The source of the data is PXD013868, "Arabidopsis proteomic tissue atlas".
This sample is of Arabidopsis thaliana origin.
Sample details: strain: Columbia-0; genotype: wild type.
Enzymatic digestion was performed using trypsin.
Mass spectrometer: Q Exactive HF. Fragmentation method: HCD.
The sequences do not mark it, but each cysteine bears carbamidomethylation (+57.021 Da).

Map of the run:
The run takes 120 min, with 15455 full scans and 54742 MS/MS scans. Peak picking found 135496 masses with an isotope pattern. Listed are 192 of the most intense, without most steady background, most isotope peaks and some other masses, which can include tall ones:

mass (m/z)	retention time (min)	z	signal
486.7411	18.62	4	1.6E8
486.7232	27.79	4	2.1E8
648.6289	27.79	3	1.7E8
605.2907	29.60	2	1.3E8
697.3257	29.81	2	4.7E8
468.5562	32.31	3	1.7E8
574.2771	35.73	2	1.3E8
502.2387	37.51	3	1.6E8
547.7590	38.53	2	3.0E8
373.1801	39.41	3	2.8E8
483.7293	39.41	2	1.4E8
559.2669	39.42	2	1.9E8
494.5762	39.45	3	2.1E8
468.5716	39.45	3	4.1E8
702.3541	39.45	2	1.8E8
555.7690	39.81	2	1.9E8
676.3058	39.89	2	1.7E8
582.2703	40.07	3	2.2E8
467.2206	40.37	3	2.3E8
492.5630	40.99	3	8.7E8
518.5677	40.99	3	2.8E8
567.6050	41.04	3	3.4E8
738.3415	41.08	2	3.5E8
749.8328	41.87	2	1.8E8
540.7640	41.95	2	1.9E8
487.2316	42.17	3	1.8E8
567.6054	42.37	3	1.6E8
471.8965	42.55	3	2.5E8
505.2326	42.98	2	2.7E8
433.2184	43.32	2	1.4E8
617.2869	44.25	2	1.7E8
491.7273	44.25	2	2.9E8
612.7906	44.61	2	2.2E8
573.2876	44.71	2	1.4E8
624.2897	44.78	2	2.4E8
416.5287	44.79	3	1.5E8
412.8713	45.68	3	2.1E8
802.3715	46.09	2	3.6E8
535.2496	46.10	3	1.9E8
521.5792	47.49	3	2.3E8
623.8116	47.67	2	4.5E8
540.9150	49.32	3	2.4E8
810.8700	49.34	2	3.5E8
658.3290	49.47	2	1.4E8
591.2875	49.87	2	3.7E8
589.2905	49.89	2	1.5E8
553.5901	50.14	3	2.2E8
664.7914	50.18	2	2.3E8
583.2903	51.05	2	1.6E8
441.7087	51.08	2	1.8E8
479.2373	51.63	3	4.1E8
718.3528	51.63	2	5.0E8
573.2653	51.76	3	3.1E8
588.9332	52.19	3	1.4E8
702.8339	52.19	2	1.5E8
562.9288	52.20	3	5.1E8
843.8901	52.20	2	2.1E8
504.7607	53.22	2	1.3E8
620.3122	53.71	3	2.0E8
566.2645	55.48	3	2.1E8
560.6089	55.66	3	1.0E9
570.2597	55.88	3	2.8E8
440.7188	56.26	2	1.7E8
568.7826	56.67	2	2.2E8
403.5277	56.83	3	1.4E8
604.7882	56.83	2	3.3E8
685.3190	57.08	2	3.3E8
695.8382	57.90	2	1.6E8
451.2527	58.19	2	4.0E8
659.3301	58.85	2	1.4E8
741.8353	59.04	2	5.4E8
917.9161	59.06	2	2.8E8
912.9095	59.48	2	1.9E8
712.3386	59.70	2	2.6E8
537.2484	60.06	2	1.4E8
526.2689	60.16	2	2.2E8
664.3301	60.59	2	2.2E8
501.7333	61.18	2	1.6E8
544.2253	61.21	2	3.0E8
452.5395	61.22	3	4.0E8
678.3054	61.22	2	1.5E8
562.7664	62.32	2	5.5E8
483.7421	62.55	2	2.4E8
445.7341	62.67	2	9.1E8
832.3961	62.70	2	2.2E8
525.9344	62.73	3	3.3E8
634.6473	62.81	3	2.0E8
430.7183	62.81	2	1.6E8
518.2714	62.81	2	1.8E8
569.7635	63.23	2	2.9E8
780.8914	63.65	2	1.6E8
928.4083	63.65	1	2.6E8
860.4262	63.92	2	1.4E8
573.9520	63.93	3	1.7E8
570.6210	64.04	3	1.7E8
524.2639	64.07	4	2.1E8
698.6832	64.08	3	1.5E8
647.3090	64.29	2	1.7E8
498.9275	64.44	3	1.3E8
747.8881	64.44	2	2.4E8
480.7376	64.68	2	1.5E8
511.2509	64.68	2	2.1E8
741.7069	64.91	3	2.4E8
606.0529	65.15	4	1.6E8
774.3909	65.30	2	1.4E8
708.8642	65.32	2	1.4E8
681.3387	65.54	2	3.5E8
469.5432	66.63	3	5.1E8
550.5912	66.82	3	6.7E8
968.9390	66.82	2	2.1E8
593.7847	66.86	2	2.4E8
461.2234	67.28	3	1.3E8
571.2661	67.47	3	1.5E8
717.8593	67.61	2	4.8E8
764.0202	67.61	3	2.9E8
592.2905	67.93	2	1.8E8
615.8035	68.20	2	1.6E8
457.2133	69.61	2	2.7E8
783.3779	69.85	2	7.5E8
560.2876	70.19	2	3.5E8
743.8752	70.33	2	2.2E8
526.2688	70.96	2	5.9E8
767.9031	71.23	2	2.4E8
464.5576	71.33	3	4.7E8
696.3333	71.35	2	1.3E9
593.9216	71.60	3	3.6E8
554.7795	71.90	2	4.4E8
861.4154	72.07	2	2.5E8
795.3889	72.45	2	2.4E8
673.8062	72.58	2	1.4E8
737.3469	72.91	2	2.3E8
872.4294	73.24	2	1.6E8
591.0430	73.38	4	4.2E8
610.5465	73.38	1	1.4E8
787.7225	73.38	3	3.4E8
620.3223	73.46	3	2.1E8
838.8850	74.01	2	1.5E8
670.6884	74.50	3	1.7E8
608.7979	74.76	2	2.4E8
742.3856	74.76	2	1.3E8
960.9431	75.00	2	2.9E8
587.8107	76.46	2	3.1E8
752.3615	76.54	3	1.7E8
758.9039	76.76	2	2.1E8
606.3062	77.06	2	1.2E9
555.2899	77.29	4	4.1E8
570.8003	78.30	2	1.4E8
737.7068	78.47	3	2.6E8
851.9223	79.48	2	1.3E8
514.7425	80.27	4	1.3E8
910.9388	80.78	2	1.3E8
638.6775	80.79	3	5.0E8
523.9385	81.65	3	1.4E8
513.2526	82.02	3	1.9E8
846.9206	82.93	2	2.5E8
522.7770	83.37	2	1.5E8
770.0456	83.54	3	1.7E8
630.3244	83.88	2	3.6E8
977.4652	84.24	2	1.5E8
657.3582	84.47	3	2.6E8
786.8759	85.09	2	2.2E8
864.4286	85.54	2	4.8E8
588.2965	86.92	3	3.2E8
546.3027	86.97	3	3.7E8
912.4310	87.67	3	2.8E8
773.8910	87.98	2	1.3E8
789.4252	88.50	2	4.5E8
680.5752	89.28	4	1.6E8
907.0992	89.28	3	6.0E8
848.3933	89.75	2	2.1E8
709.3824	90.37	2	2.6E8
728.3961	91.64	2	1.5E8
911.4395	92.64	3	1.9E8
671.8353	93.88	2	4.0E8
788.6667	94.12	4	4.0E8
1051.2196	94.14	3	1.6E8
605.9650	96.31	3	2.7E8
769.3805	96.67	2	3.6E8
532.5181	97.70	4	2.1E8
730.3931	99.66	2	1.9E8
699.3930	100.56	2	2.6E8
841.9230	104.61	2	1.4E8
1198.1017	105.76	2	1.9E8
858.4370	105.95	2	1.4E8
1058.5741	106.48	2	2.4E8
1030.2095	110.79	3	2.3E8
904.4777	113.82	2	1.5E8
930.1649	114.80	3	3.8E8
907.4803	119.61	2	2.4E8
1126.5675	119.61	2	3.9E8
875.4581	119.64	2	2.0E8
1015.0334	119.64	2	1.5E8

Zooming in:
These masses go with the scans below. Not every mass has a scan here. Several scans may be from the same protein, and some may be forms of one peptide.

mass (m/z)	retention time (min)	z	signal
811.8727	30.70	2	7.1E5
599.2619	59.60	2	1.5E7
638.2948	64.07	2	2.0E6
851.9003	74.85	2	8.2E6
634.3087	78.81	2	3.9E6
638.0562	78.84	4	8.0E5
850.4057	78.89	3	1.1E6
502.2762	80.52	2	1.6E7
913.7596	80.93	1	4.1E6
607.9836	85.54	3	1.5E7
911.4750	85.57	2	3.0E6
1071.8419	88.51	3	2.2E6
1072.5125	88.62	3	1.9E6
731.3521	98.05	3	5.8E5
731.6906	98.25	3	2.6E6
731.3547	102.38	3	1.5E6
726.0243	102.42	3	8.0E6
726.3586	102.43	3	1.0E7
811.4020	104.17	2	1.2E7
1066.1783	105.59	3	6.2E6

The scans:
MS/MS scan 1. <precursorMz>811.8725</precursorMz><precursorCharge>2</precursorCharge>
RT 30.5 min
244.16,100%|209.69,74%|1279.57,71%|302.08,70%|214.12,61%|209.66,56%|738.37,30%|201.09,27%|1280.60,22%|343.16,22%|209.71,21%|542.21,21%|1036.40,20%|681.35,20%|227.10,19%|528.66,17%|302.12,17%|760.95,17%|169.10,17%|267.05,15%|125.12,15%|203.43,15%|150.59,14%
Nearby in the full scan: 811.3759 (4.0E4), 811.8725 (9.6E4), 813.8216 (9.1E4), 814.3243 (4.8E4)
Assignment: AAAEPEEADGPPQDPK selected as M+1, fairly high
From: Zinc finger A20 and AN1 domain-containing stress-associated protein 3 (SAP3, Q9ZNU9)
Fragment assignments: 244.16 = y_2, 1279.57 = y_12, 214.12 = b_3, 738.37 = y_7, 343.16 = b_4, 681.35 = y_6

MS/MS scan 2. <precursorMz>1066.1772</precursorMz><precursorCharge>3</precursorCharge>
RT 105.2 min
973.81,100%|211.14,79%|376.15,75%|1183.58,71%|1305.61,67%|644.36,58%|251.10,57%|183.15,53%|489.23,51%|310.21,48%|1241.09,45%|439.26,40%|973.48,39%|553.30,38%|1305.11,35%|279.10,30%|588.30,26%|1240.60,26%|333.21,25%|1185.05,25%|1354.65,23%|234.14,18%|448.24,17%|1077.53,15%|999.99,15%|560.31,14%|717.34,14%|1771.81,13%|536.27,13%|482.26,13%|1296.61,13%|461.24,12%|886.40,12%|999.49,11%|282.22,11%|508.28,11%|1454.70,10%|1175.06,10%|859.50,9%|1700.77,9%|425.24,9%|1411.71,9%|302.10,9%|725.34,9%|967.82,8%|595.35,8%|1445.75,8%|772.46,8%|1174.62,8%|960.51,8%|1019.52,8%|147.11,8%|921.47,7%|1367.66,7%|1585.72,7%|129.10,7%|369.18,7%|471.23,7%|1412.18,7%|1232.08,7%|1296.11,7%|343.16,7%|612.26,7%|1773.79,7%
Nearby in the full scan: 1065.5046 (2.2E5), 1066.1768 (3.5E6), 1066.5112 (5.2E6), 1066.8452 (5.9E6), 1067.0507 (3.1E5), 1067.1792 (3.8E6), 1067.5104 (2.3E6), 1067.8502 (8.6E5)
Assignment: DYPLVENPDGVLIADMSSNFCSKPVDVSK, high
From: Phosphoserine aminotransferase 2, chloroplastic (PSAT2, Q9SHP0)
Fragment assignments: 973.81 = y_27+++ 13C, 211.14 = int PL, 376.15 = b_3, 1183.58 = y_22++, 1305.61 = y_24++ 13C, 644.36 = y_6, 251.10 = a_2, 183.15 = int PL-CO, 489.23 = b_4, 310.21 = int PLV, 1241.09 = y_23++ 13C, 439.26 = int PLVE, 973.48 = y_27+++, 553.30 = int PLVEN, 1305.11 = y_24++, 279.10 = b_2, 588.30 = b_5, 1240.60 = y_23++, 333.21 = y_3, 1354.65 = y_25++, 234.14 = y_2, 448.24 = y_4, 1077.53 = y_20++, 999.99 = y_18++ 13C, 560.31 = a_5, 717.34 = b_6, 1771.81 = y_16, 482.26 = int PDGVL, 1296.61 = y_24-NH3++, 461.24 = a_4, 886.40 = y_16++, 999.49 = y_18++, 1454.70 = y_13, 1175.06 = y_22-NH3++, 859.50 = y_8, 1700.77 = y_15, 595.35 = int PDGVLI, 772.46 = y_7, 1019.52 = y_9, 147.11 = y_1, 1367.66 = y_12, 1585.72 = y_14, 129.10 = y_1-H2O, 369.18 = int PDGV, 471.23 = b_4-H2O, 1232.08 = y_23-NH3++, 1296.11 = y_24-H2O++, 343.16 = int VEN

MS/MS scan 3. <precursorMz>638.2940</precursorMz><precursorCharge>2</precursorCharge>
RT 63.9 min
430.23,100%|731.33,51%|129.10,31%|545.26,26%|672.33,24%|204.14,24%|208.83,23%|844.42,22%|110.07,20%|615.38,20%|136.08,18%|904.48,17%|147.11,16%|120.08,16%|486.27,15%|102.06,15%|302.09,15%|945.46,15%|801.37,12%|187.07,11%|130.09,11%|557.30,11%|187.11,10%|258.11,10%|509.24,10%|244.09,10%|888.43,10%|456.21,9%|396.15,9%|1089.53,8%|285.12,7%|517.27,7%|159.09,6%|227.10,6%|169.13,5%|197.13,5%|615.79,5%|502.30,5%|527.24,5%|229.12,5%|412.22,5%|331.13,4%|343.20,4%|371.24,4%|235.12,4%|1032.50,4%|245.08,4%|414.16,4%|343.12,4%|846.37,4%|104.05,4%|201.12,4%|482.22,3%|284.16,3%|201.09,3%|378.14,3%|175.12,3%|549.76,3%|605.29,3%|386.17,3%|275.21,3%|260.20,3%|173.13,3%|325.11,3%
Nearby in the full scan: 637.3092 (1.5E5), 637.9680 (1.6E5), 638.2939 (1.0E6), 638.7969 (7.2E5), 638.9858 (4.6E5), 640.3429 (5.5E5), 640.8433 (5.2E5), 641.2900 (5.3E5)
Assignment: AN(deam)GSTIWDPEGK, high
From: Ornithine aminotransferase, mitochondrial (DELTA-OAT, Q9FNK4)
Fragment assignments: 430.23 = y_4, 731.33 = b_7, 129.10 = y_1-H2O, 545.26 = b_6, 204.14 = y_2, 844.42 = y_7, 147.11 = y_1, 102.06 = immonium E, 945.46 = y_8, 187.07 = b_2, 130.09 = y_1-NH3, 187.11 = y_2-NH3, 244.09 = b_3, 1089.53 = y_10, 517.27 = a_6, 159.09 = immonium W, 227.10 = int PE, 527.24 = b_6-H2O, 412.22 = y_4-H2O, 331.13 = b_4, 1032.50 = y_9, 414.16 = b_5-H2O, 846.37 = b_8

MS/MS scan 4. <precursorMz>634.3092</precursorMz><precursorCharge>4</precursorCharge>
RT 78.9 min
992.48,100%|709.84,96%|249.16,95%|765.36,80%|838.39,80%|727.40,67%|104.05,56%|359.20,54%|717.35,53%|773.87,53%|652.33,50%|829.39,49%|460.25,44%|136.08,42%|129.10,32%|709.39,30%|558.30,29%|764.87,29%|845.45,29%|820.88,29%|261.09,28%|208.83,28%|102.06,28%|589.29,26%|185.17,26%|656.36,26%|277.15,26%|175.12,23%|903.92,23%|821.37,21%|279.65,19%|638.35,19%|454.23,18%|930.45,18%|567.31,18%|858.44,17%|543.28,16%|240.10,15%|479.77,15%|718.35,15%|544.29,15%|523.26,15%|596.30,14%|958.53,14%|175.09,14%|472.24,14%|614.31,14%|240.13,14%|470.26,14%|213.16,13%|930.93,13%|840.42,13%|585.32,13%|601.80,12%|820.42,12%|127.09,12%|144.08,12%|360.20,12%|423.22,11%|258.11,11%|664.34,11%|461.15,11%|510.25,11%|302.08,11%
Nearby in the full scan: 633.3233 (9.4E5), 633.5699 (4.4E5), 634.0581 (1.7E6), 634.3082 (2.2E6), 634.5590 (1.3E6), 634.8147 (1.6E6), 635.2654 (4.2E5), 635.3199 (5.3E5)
Assignment: EKDVIAAMEQDTDELKQETPSR selected as M+1, high
From: Protein TORMOZ EMBRYO DEFECTIVE (TOZ, Q9LFE2)
Fragment assignments: 709.84 = y_12++, 765.36 = y_13-NH3++, 838.39 = y_14++, 727.40 = b_7, 104.05 = immonium M, 359.20 = y_3, 717.35 = y_6, 773.87 = y_13++, 652.33 = y_11++, 829.39 = y_14-H2O++, 460.25 = y_4, 709.39 = b_7-H2O, 764.87 = y_13-H2O++, 845.45 = y_7, 261.09 = int ME, 102.06 = a_1, 589.29 = y_5, 185.17 = int VI-CO, 656.36 = b_6, 175.12 = y_1, 903.92 = y_15++, 638.35 = b_6-H2O, 454.23 = b_4-H2O, 567.31 = b_5-H2O, 858.44 = b_8, 240.10 = int EQ-H2O, 479.77 = y_8++, 544.29 = y_9++, 958.53 = y_8, 472.24 = b_4, 240.13 = b_2-H2O, 213.16 = int VI, 840.42 = b_8-H2O, 585.32 = b_5, 601.80 = y_10++, 423.22 = y_7++, 258.11 = int EQ, 461.15 = int DTDE

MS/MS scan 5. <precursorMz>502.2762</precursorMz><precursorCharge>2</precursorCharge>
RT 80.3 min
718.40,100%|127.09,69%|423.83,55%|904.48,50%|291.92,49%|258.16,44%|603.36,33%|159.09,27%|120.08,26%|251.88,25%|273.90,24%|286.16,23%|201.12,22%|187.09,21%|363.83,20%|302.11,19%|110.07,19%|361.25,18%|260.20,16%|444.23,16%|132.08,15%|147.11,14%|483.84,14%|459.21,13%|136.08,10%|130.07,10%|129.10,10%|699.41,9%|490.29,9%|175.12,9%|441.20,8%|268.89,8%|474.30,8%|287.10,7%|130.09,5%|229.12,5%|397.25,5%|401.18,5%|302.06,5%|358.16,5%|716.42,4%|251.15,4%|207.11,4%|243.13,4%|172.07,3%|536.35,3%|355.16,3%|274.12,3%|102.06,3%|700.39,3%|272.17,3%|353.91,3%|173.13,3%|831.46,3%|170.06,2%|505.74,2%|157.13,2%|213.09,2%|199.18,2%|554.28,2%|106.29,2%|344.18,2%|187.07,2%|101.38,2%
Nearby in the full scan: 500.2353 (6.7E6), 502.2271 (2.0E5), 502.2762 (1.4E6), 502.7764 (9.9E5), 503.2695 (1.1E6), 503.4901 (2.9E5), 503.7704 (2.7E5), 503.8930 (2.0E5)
Assignment: VWDLETLK, high
From: Protein TORMOZ EMBRYO DEFECTIVE (TOZ, Q9LFE2)
Fragment assignments: 718.40 = y_6, 904.48 = y_7, 258.16 = a_2, 159.09 = immonium W, 286.16 = b_2, 361.25 = y_3, 260.20 = y_2, 444.23 = y_7-NH3++, 147.11 = y_1, 459.21 = int DLET, 129.10 = y_1-H2O, 490.29 = y_4, 130.09 = y_1-NH3, 401.18 = b_3, 358.16 = int DLE, 102.06 = immonium E, 700.39 = y_6-H2O, 344.18 = int LET

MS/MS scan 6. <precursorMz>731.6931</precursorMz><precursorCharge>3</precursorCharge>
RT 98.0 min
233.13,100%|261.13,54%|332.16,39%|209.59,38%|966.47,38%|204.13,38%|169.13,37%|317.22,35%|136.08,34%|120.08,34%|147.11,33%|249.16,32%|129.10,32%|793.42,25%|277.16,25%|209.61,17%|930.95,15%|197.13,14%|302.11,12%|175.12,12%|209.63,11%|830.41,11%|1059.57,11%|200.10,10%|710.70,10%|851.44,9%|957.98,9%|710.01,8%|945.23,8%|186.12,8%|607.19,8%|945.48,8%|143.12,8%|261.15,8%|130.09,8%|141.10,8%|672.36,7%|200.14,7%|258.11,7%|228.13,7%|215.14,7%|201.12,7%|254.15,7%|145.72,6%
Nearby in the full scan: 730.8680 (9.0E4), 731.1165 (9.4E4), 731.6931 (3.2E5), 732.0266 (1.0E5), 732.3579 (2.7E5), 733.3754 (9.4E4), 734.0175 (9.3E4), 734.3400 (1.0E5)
Assignment: M(ox)LACDWEEIRPDMVILGK selected as M+1, fairly high
From: Ornithine aminotransferase, mitochondrial (DELTA-OAT, Q9FNK4)
Fragment assignments: 233.13 = a_2, 261.13 = b_2, 332.16 = b_3, 966.47 = y_16++, 204.13 = y_2, 317.22 = y_3, 147.11 = y_1, 129.10 = y_1-H2O, 793.42 = y_13++, 930.95 = y_15++, 197.13 = b_2-CH4SO, 186.12 = y_2-H2O, 130.09 = y_1-NH3

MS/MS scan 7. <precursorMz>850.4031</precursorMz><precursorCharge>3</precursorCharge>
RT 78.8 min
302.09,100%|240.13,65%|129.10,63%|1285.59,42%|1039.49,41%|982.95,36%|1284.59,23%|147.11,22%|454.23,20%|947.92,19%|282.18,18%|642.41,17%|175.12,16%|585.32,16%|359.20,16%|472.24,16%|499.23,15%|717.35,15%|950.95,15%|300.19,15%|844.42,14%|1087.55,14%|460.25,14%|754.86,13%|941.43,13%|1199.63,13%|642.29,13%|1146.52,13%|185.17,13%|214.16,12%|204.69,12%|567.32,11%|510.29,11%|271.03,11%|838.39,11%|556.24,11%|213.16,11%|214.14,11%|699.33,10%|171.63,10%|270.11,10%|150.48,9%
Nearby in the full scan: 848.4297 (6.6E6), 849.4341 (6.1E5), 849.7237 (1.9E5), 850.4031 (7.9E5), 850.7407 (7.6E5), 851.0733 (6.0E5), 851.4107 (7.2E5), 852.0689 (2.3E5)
Assignment: EKDVIAAM(ox)EQDTDELKQETPSR, fairly high
From: Protein TORMOZ EMBRYO DEFECTIVE (TOZ, Q9LFE2)
Fragment assignments: 240.13 = b_2-H2O, 1039.49 = y_18++, 982.95 = y_17++, 454.23 = b_4-H2O, 175.12 = y_1, 585.32 = b_5, 359.20 = y_3, 472.24 = b_4, 717.35 = y_6, 460.25 = y_4, 1146.52 = y_20++, 567.32 = b_5-H2O, 838.39 = y_14++, 699.33 = y_6-H2O

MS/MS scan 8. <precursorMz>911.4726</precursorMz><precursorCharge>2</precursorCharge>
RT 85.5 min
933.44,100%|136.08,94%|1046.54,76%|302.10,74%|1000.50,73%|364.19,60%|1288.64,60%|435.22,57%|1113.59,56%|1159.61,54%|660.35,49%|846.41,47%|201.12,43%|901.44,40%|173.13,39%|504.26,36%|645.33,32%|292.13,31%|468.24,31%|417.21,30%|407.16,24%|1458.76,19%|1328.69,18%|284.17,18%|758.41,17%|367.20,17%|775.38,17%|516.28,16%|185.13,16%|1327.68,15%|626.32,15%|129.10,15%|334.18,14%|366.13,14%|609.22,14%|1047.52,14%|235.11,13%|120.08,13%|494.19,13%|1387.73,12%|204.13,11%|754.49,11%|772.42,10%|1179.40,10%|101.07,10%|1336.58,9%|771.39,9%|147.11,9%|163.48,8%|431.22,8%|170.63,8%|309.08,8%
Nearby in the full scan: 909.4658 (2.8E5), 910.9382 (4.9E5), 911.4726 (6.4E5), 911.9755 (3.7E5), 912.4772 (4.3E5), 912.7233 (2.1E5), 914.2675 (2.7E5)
Assignment: TVYAVELLSADGVGYHK, high
From: LIM domain-containing protein WLIM2b (WLIM2B, Q9M047)
Fragment assignments: 933.44 = y_9, 136.08 = immonium Y, 1046.54 = y_10, 364.19 = b_3, 1288.64 = y_12, 435.22 = b_4, 1159.61 = y_11, 660.35 = y_6, 846.41 = y_8, 201.12 = b_2, 173.13 = a_2, 504.26 = y_4, 645.33 = b_6-H2O, 417.21 = b_4-H2O, 1458.76 = y_14, 284.17 = y_2, 758.41 = b_7-H2O, 775.38 = y_7, 516.28 = b_5-H2O, 129.10 = y_1-H2O, 334.18 = int VYA, 235.11 = int YA, 1387.73 = y_13, 147.11 = y_1

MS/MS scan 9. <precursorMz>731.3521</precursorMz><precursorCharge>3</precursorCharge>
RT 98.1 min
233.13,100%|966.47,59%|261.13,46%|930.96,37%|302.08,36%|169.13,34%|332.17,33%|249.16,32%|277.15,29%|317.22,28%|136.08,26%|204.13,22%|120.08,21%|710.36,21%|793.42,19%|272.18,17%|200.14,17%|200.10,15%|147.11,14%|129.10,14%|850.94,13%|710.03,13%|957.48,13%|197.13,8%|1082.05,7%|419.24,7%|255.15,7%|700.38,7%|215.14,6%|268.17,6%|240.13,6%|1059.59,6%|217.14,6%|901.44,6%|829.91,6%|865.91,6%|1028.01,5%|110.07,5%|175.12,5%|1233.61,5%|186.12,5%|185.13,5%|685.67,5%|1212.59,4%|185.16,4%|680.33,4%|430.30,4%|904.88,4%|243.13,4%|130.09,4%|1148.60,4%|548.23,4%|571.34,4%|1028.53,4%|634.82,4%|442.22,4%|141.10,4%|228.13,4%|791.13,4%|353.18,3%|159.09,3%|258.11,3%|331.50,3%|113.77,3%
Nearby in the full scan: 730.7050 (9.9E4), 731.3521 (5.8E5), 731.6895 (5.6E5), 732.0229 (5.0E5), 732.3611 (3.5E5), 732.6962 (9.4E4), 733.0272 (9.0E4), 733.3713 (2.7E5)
Assignment: M(ox)LACDWEEIRPDMVILGK, fairly high
From: Ornithine aminotransferase, mitochondrial (DELTA-OAT, Q9FNK4)
Fragment assignments: 233.13 = a_2, 966.47 = y_16++, 261.13 = b_2, 930.96 = y_15++, 332.17 = b_3, 317.22 = y_3, 204.13 = y_2, 793.42 = y_13++, 147.11 = y_1, 129.10 = y_1-H2O, 850.94 = y_14++, 957.48 = y_16-H2O++, 197.13 = b_2-CH4SO, 700.38 = y_12++, 215.14 = int EI-CO, 268.17 = b_3-CH4SO, 186.12 = y_2-H2O, 185.13 = int LA, 430.30 = y_4, 243.13 = int EI, 130.09 = y_1-NH3, 571.34 = y_10++, 159.09 = immonium W

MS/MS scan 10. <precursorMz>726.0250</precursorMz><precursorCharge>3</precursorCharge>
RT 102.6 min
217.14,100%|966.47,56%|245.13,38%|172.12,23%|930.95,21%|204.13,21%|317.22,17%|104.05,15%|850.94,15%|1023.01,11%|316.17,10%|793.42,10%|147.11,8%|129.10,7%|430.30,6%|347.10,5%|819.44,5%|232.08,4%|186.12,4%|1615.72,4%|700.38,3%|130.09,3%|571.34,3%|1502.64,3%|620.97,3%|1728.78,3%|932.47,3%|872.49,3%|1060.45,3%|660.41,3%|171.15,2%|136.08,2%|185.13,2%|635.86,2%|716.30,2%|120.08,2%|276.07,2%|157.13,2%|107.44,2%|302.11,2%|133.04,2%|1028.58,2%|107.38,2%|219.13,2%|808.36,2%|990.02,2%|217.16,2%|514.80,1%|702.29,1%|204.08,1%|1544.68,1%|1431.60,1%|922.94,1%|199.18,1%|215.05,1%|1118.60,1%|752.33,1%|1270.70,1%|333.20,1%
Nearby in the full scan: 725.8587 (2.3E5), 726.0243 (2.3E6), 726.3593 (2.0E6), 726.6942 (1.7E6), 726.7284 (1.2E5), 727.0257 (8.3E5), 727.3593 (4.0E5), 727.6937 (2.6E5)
Against scan 9, the neutral mass is about 15.98 Da lighter. Recurring here: that scan's y_3, y_4, y_10++, y_12++, y_13++, y_14++, y_15++ and y_16++.
Assignment: MLACDWEEIRPDMVILGK, high
From: Ornithine aminotransferase, mitochondrial (DELTA-OAT, Q9FNK4)
Fragment assignments: 217.14 = a_2, 966.47 = y_16++, 245.13 = b_2, 930.95 = y_15++, 204.13 = y_2, 317.22 = y_3, 104.05 = immonium M, 850.94 = y_14++, 1023.01 = y_17++, 316.17 = b_3, 793.42 = y_13++, 147.11 = y_1, 129.10 = y_1-H2O, 430.30 = y_4, 347.10 = int ACD, 232.08 = int AC, 186.12 = y_2-H2O, 700.38 = y_12++, 130.09 = y_1-NH3, 571.34 = y_10++, 620.97 = y_15+++, 872.49 = y_8, 660.41 = y_6, 185.13 = int LA, 635.86 = y_11++, 276.07 = int CD, 157.13 = int LA-CO, 133.04 = immonium C(cam), 1028.58 = y_9, 514.80 = y_9++, 204.08 = int AC-CO

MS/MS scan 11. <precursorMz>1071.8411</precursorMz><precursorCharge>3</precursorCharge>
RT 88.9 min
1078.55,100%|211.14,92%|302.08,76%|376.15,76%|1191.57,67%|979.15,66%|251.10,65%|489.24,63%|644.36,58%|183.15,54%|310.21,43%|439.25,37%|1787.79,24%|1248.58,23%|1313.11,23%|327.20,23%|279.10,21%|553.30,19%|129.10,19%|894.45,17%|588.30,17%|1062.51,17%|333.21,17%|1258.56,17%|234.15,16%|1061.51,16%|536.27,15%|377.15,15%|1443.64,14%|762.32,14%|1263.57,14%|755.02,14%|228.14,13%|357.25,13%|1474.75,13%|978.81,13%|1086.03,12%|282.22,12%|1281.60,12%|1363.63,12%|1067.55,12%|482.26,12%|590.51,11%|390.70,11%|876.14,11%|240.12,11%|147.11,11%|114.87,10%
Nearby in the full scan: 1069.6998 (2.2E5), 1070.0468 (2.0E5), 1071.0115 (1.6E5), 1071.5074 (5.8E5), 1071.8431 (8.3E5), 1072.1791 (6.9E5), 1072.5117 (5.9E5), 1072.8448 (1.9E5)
Assignment: DYPLVENPDGVLIADM(ox)SSNFCSKPVDVSK selected as M+1, fairly high
From: Phosphoserine aminotransferase 2, chloroplastic (PSAT2, Q9SHP0)
Fragment assignments: 376.15 = b_3, 1191.57 = y_22++, 979.15 = y_27+++ 13C, 251.10 = a_2, 489.24 = b_4, 644.36 = y_6, 310.21 = int PLV, 439.25 = int PLVE, 1787.79 = y_16, 1248.58 = y_23++, 1313.11 = y_24++, 279.10 = b_2, 553.30 = int PLVEN, 129.10 = y_1-H2O, 588.30 = b_5, 333.21 = y_3, 234.15 = y_2, 978.81 = y_27+++, 482.26 = int PDGVL, 147.11 = y_1

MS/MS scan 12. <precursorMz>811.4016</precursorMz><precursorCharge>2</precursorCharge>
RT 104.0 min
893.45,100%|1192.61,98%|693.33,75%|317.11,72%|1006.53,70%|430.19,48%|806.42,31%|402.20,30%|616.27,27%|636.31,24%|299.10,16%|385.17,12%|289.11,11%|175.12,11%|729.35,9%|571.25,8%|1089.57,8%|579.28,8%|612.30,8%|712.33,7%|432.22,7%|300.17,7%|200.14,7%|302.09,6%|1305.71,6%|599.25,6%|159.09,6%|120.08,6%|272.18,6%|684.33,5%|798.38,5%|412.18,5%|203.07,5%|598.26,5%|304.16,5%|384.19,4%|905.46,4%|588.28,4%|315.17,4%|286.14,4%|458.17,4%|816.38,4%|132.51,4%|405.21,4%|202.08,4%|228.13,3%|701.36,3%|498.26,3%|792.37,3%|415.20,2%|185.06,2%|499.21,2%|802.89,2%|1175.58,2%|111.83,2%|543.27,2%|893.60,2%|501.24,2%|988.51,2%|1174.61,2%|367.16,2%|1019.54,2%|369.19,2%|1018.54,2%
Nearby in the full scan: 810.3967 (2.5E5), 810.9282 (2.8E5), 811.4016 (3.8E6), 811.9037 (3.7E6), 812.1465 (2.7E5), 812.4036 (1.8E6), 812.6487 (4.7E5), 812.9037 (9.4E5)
Assignment: DSNIWLSLGGFQER, high
From: Deaminated glutathione amidase, chloroplastic/cytosolic (NLP2, Q94JV5)
Fragment assignments: 893.45 = y_8, 1192.61 = y_10, 693.33 = y_6, 317.11 = b_3, 1006.53 = y_9, 430.19 = b_4, 806.42 = y_7, 402.20 = a_4, 616.27 = b_5, 636.31 = y_5, 299.10 = b_3-H2O, 289.11 = a_3, 175.12 = y_1, 729.35 = b_6, 579.28 = y_4, 712.33 = b_6-NH3, 432.22 = y_3, 300.17 = int IW, 200.14 = int NI-CO, 599.25 = b_5-NH3, 159.09 = immonium W, 120.08 = immonium F, 272.18 = int IW-CO, 798.38 = b_7-H2O, 412.18 = b_4-H2O, 203.07 = b_2, 598.26 = b_5-H2O, 304.16 = y_2, 588.28 = a_5, 315.17 = int SNI, 816.38 = b_7, 202.08 = int SN, 228.13 = int NI, 701.36 = a_6, 185.06 = b_2-H2O, 802.89 = precursor-NH3++, 1175.58 = y_10-NH3, 501.24 = int SNIW, 988.51 = y_9-H2O, 1174.61 = y_10-H2O

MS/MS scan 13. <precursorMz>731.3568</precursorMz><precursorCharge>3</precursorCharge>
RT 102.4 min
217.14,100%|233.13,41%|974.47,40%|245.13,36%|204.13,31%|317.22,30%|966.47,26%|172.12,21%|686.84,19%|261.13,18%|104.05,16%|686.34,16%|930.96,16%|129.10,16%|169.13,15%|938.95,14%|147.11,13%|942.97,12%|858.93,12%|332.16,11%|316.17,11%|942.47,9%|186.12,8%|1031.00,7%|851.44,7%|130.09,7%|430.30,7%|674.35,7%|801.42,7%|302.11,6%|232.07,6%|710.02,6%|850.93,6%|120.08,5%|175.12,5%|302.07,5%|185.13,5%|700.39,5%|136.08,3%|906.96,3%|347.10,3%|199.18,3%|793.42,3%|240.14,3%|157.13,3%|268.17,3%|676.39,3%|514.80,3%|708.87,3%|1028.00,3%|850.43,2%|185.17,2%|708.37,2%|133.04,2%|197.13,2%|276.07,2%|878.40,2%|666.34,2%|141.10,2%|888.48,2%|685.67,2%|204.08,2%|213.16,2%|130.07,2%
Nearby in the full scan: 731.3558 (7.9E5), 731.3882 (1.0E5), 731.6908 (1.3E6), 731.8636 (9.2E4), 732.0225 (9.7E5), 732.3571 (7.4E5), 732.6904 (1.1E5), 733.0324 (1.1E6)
The same precursor as scan 9, but 4 min later. A modification may sit on another residue here, which would move the fragments between the two sites. The peaks in common include that scan's y_1, y_2, y_3 and y_4.
Assignment: MLACDWEEIRPDM(ox)VILGK, high
From: Ornithine aminotransferase, mitochondrial (DELTA-OAT, Q9FNK4)
Fragment assignments: 217.14 = a_2, 974.47 = y_16++, 245.13 = b_2, 204.13 = y_2, 317.22 = y_3, 104.05 = immonium M, 129.10 = y_1-H2O, 938.95 = y_15++, 147.11 = y_1, 942.97 = y_16-CH4SO++ 13C, 858.93 = y_14++, 316.17 = b_3, 942.47 = y_16-CH4SO++, 186.12 = y_2-H2O, 1031.00 = y_17++, 130.09 = y_1-NH3, 430.30 = y_4, 801.42 = y_13++, 232.07 = int AC, 710.02 = precursor-CH4SO+++, 185.13 = int LA, 906.96 = y_15-CH4SO++, 347.10 = int ACD, 157.13 = int LA-CO, 850.43 = y_14-NH3++, 185.17 = int VI-CO, 133.04 = immonium C(cam), 276.07 = int CD, 888.48 = y_8, 204.08 = int AC-CO, 213.16 = int VI

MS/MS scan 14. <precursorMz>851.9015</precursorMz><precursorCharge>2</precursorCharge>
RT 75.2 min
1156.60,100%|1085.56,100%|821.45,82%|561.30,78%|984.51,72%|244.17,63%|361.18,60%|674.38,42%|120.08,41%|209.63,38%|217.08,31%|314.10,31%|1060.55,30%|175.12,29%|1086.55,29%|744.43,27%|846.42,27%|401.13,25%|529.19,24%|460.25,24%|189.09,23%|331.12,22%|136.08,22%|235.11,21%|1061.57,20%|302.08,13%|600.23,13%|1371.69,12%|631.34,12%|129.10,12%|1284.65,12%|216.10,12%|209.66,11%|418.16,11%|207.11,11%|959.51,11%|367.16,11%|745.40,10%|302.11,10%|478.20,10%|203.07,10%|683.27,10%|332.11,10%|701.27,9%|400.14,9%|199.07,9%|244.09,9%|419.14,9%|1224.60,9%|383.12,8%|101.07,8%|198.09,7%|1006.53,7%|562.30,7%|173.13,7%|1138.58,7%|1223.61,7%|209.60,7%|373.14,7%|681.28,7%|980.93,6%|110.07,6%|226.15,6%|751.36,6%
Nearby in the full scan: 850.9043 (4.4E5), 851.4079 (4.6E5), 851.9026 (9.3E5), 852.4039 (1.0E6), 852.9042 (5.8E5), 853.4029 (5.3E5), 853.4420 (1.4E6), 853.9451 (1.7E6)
Assignment: ESDSQATYFITVGER, high
From: Protein TORMOZ EMBRYO DEFECTIVE (TOZ, Q9LFE2)
Fragment assignments: 1156.60 = y_10, 1085.56 = y_9, 821.45 = y_7, 561.30 = y_5, 984.51 = y_8, 361.18 = y_3, 674.38 = y_6, 120.08 = immonium F, 217.08 = b_2, 314.10 = b_3-H2O, 175.12 = y_1, 401.13 = b_4-H2O, 529.19 = b_5-H2O, 460.25 = y_4, 189.09 = a_2, 331.12 = int DSQ, 136.08 = immonium Y, 600.23 = b_6-H2O, 1371.69 = y_12, 1284.65 = y_11, 216.10 = int SQ, 418.16 = int SDSQ, 203.07 = int SD, 701.27 = b_7-H2O, 199.07 = b_2-H2O, 419.14 = b_4, 101.07 = immonium Q, 198.09 = int SQ-H2O, 1138.58 = y_10-H2O
Likely interfering peptide: FSDQYTLTIDSADPK, charge 2, m/z 850.90; its peaks: 235.11 = b_2, 244.17 = y_2, 478.20 = b_4, 846.42 = y_8, 959.51 = y_9, 1060.55 = y_10, 1223.61 = y_11

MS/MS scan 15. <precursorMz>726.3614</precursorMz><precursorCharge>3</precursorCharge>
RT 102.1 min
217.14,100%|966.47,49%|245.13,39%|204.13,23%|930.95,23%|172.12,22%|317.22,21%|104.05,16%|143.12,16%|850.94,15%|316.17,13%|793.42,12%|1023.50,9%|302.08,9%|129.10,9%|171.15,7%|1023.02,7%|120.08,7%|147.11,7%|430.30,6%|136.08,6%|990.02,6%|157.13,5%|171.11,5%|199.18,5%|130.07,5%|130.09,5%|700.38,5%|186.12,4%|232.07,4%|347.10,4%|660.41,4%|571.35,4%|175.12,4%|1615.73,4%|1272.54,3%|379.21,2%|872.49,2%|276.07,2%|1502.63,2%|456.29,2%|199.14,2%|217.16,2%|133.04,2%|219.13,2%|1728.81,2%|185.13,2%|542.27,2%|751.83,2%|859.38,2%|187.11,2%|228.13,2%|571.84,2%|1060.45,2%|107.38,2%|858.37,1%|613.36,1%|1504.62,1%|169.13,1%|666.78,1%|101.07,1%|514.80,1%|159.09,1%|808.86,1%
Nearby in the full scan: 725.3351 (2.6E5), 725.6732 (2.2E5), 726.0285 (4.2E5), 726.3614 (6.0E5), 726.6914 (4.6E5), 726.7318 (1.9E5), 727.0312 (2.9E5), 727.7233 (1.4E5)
Assignment: MLACDWEEIRPDMVILGK selected as M+1, high
From: Ornithine aminotransferase, mitochondrial (DELTA-OAT, Q9FNK4)
Fragment assignments: 217.14 = a_2, 966.47 = y_16++, 245.13 = b_2, 204.13 = y_2, 930.95 = y_15++, 317.22 = y_3, 104.05 = immonium M, 143.12 = int LG-CO, 850.94 = y_14++, 316.17 = b_3, 793.42 = y_13++, 129.10 = y_1-H2O, 1023.02 = y_17++, 147.11 = y_1, 430.30 = y_4, 157.13 = int LA-CO, 171.11 = int LG, 130.09 = y_1-NH3, 700.38 = y_12++, 186.12 = y_2-H2O, 232.07 = int AC, 347.10 = int ACD, 660.41 = y_6, 571.35 = y_10++, 872.49 = y_8, 276.07 = int CD, 133.04 = immonium C(cam), 185.13 = int LA, 187.11 = y_2-NH3, 514.80 = y_9++, 159.09 = immonium W

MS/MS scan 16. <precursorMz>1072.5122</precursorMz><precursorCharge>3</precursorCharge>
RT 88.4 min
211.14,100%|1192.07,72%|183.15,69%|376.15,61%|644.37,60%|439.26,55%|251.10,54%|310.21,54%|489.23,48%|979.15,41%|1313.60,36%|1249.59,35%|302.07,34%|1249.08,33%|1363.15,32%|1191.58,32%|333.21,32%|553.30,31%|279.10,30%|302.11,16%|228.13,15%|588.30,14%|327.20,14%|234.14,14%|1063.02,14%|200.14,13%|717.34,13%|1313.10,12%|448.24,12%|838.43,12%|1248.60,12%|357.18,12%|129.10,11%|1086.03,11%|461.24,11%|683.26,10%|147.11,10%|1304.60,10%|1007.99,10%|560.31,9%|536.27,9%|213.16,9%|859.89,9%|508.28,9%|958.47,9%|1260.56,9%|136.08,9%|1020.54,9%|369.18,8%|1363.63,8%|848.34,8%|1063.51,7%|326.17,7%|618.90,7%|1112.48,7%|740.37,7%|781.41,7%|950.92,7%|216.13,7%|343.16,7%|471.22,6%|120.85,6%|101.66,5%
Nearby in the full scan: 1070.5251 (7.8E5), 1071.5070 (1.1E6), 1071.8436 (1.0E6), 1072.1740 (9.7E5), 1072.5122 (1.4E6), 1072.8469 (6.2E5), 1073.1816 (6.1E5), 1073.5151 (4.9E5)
Assignment: DYPLVENPDGVLIADM(ox)SSN(deam)FCSKPVDVSK selected as M+2, medium or DYPLVEN(deam)PDGVLIADM(ox)SSNFCSKPVDVSK selected as M+2, very low or DYPLVENPDGVLIADM(ox)SSNFCSKPVDVSK selected as M+3, very low
From: Phosphoserine aminotransferase 2, chloroplastic (PSAT2, Q9SHP0)
Fragment assignments (first sequence): 211.14 = int PL, 1192.07 = y_22++, 183.15 = int PL-CO, 376.15 = b_3, 644.37 = y_6, 439.26 = int PLVE, 251.10 = a_2, 310.21 = int PLV, 489.23 = b_4, 1313.60 = y_24++, 1249.08 = y_23++, 1363.15 = y_25++, 333.21 = y_3, 553.30 = int PLVEN, 279.10 = b_2, 588.30 = b_5, 234.14 = y_2, 717.34 = b_6, 448.24 = y_4, 129.10 = y_1-H2O, 1086.03 = y_20++, 461.24 = a_4, 147.11 = y_1, 1304.60 = y_24-H2O++, 1007.99 = y_18++, 560.31 = a_5, 213.16 = int LV, 136.08 = immonium Y, 369.18 = int PDGV, 216.13 = y_2-H2O, 471.22 = b_4-H2O

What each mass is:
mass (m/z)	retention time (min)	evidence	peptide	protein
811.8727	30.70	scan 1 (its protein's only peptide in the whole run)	AAAEPEEADGPPQDPK selected as M+1	SAP3 (rests on one peptide)
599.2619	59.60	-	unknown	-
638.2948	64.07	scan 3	AN(deam)GSTIWDPEGK	DELTA-OAT
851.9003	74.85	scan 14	ESDSQATYFITVGER	TOZ
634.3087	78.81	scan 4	EKDVIAAMEQDTDELKQETPSR selected as M+1	TOZ
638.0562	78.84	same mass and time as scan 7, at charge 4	EKDVIAAM(ox)EQDTDELKQETPSR	TOZ
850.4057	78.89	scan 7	EKDVIAAM(ox)EQDTDELKQETPSR	TOZ
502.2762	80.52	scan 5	VWDLETLK	TOZ
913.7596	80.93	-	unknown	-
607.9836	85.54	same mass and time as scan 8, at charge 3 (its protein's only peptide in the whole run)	TVYAVELLSADGVGYHK	WLIM2B (rests on one peptide)
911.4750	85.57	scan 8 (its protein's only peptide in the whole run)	TVYAVELLSADGVGYHK	WLIM2B (rests on one peptide)
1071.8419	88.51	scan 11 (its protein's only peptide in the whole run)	DYPLVENPDGVLIADM(ox)SSNFCSKPVDVSK selected as M+1	PSAT2 (rests on one peptide)
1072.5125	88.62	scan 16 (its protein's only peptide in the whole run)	DYPLVENPDGVLIADM(ox)SSN(deam)FCSKPVDVSK selected as M+2 (uncertain)	PSAT2 (rests on one peptide)
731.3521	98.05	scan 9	M(ox)LACDWEEIRPDMVILGK	DELTA-OAT
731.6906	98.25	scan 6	M(ox)LACDWEEIRPDMVILGK selected as M+1	DELTA-OAT
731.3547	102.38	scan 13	MLACDWEEIRPDM(ox)VILGK	DELTA-OAT
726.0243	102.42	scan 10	MLACDWEEIRPDMVILGK	DELTA-OAT
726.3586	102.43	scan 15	MLACDWEEIRPDMVILGK selected as M+1	DELTA-OAT
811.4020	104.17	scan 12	DSNIWLSLGGFQER	NLP2
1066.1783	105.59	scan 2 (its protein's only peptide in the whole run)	DYPLVENPDGVLIADMSSNFCSKPVDVSK	PSAT2 (rests on one peptide)

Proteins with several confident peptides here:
- Scans 3, 6, 9, 10, 13 and 15: 2 peptides of Ornithine aminotransferase, mitochondrial (DELTA-OAT, Q9FNK4). These scans cover residues 65-76 and 277-294 of its 475 residues.
- Scans 4, 5, 7 and 14: 3 peptides of Protein TORMOZ EMBRYO DEFECTIVE (TOZ, Q9LFE2). These scans cover residues 86-93, 264-278 and 828-849 of its 876 residues.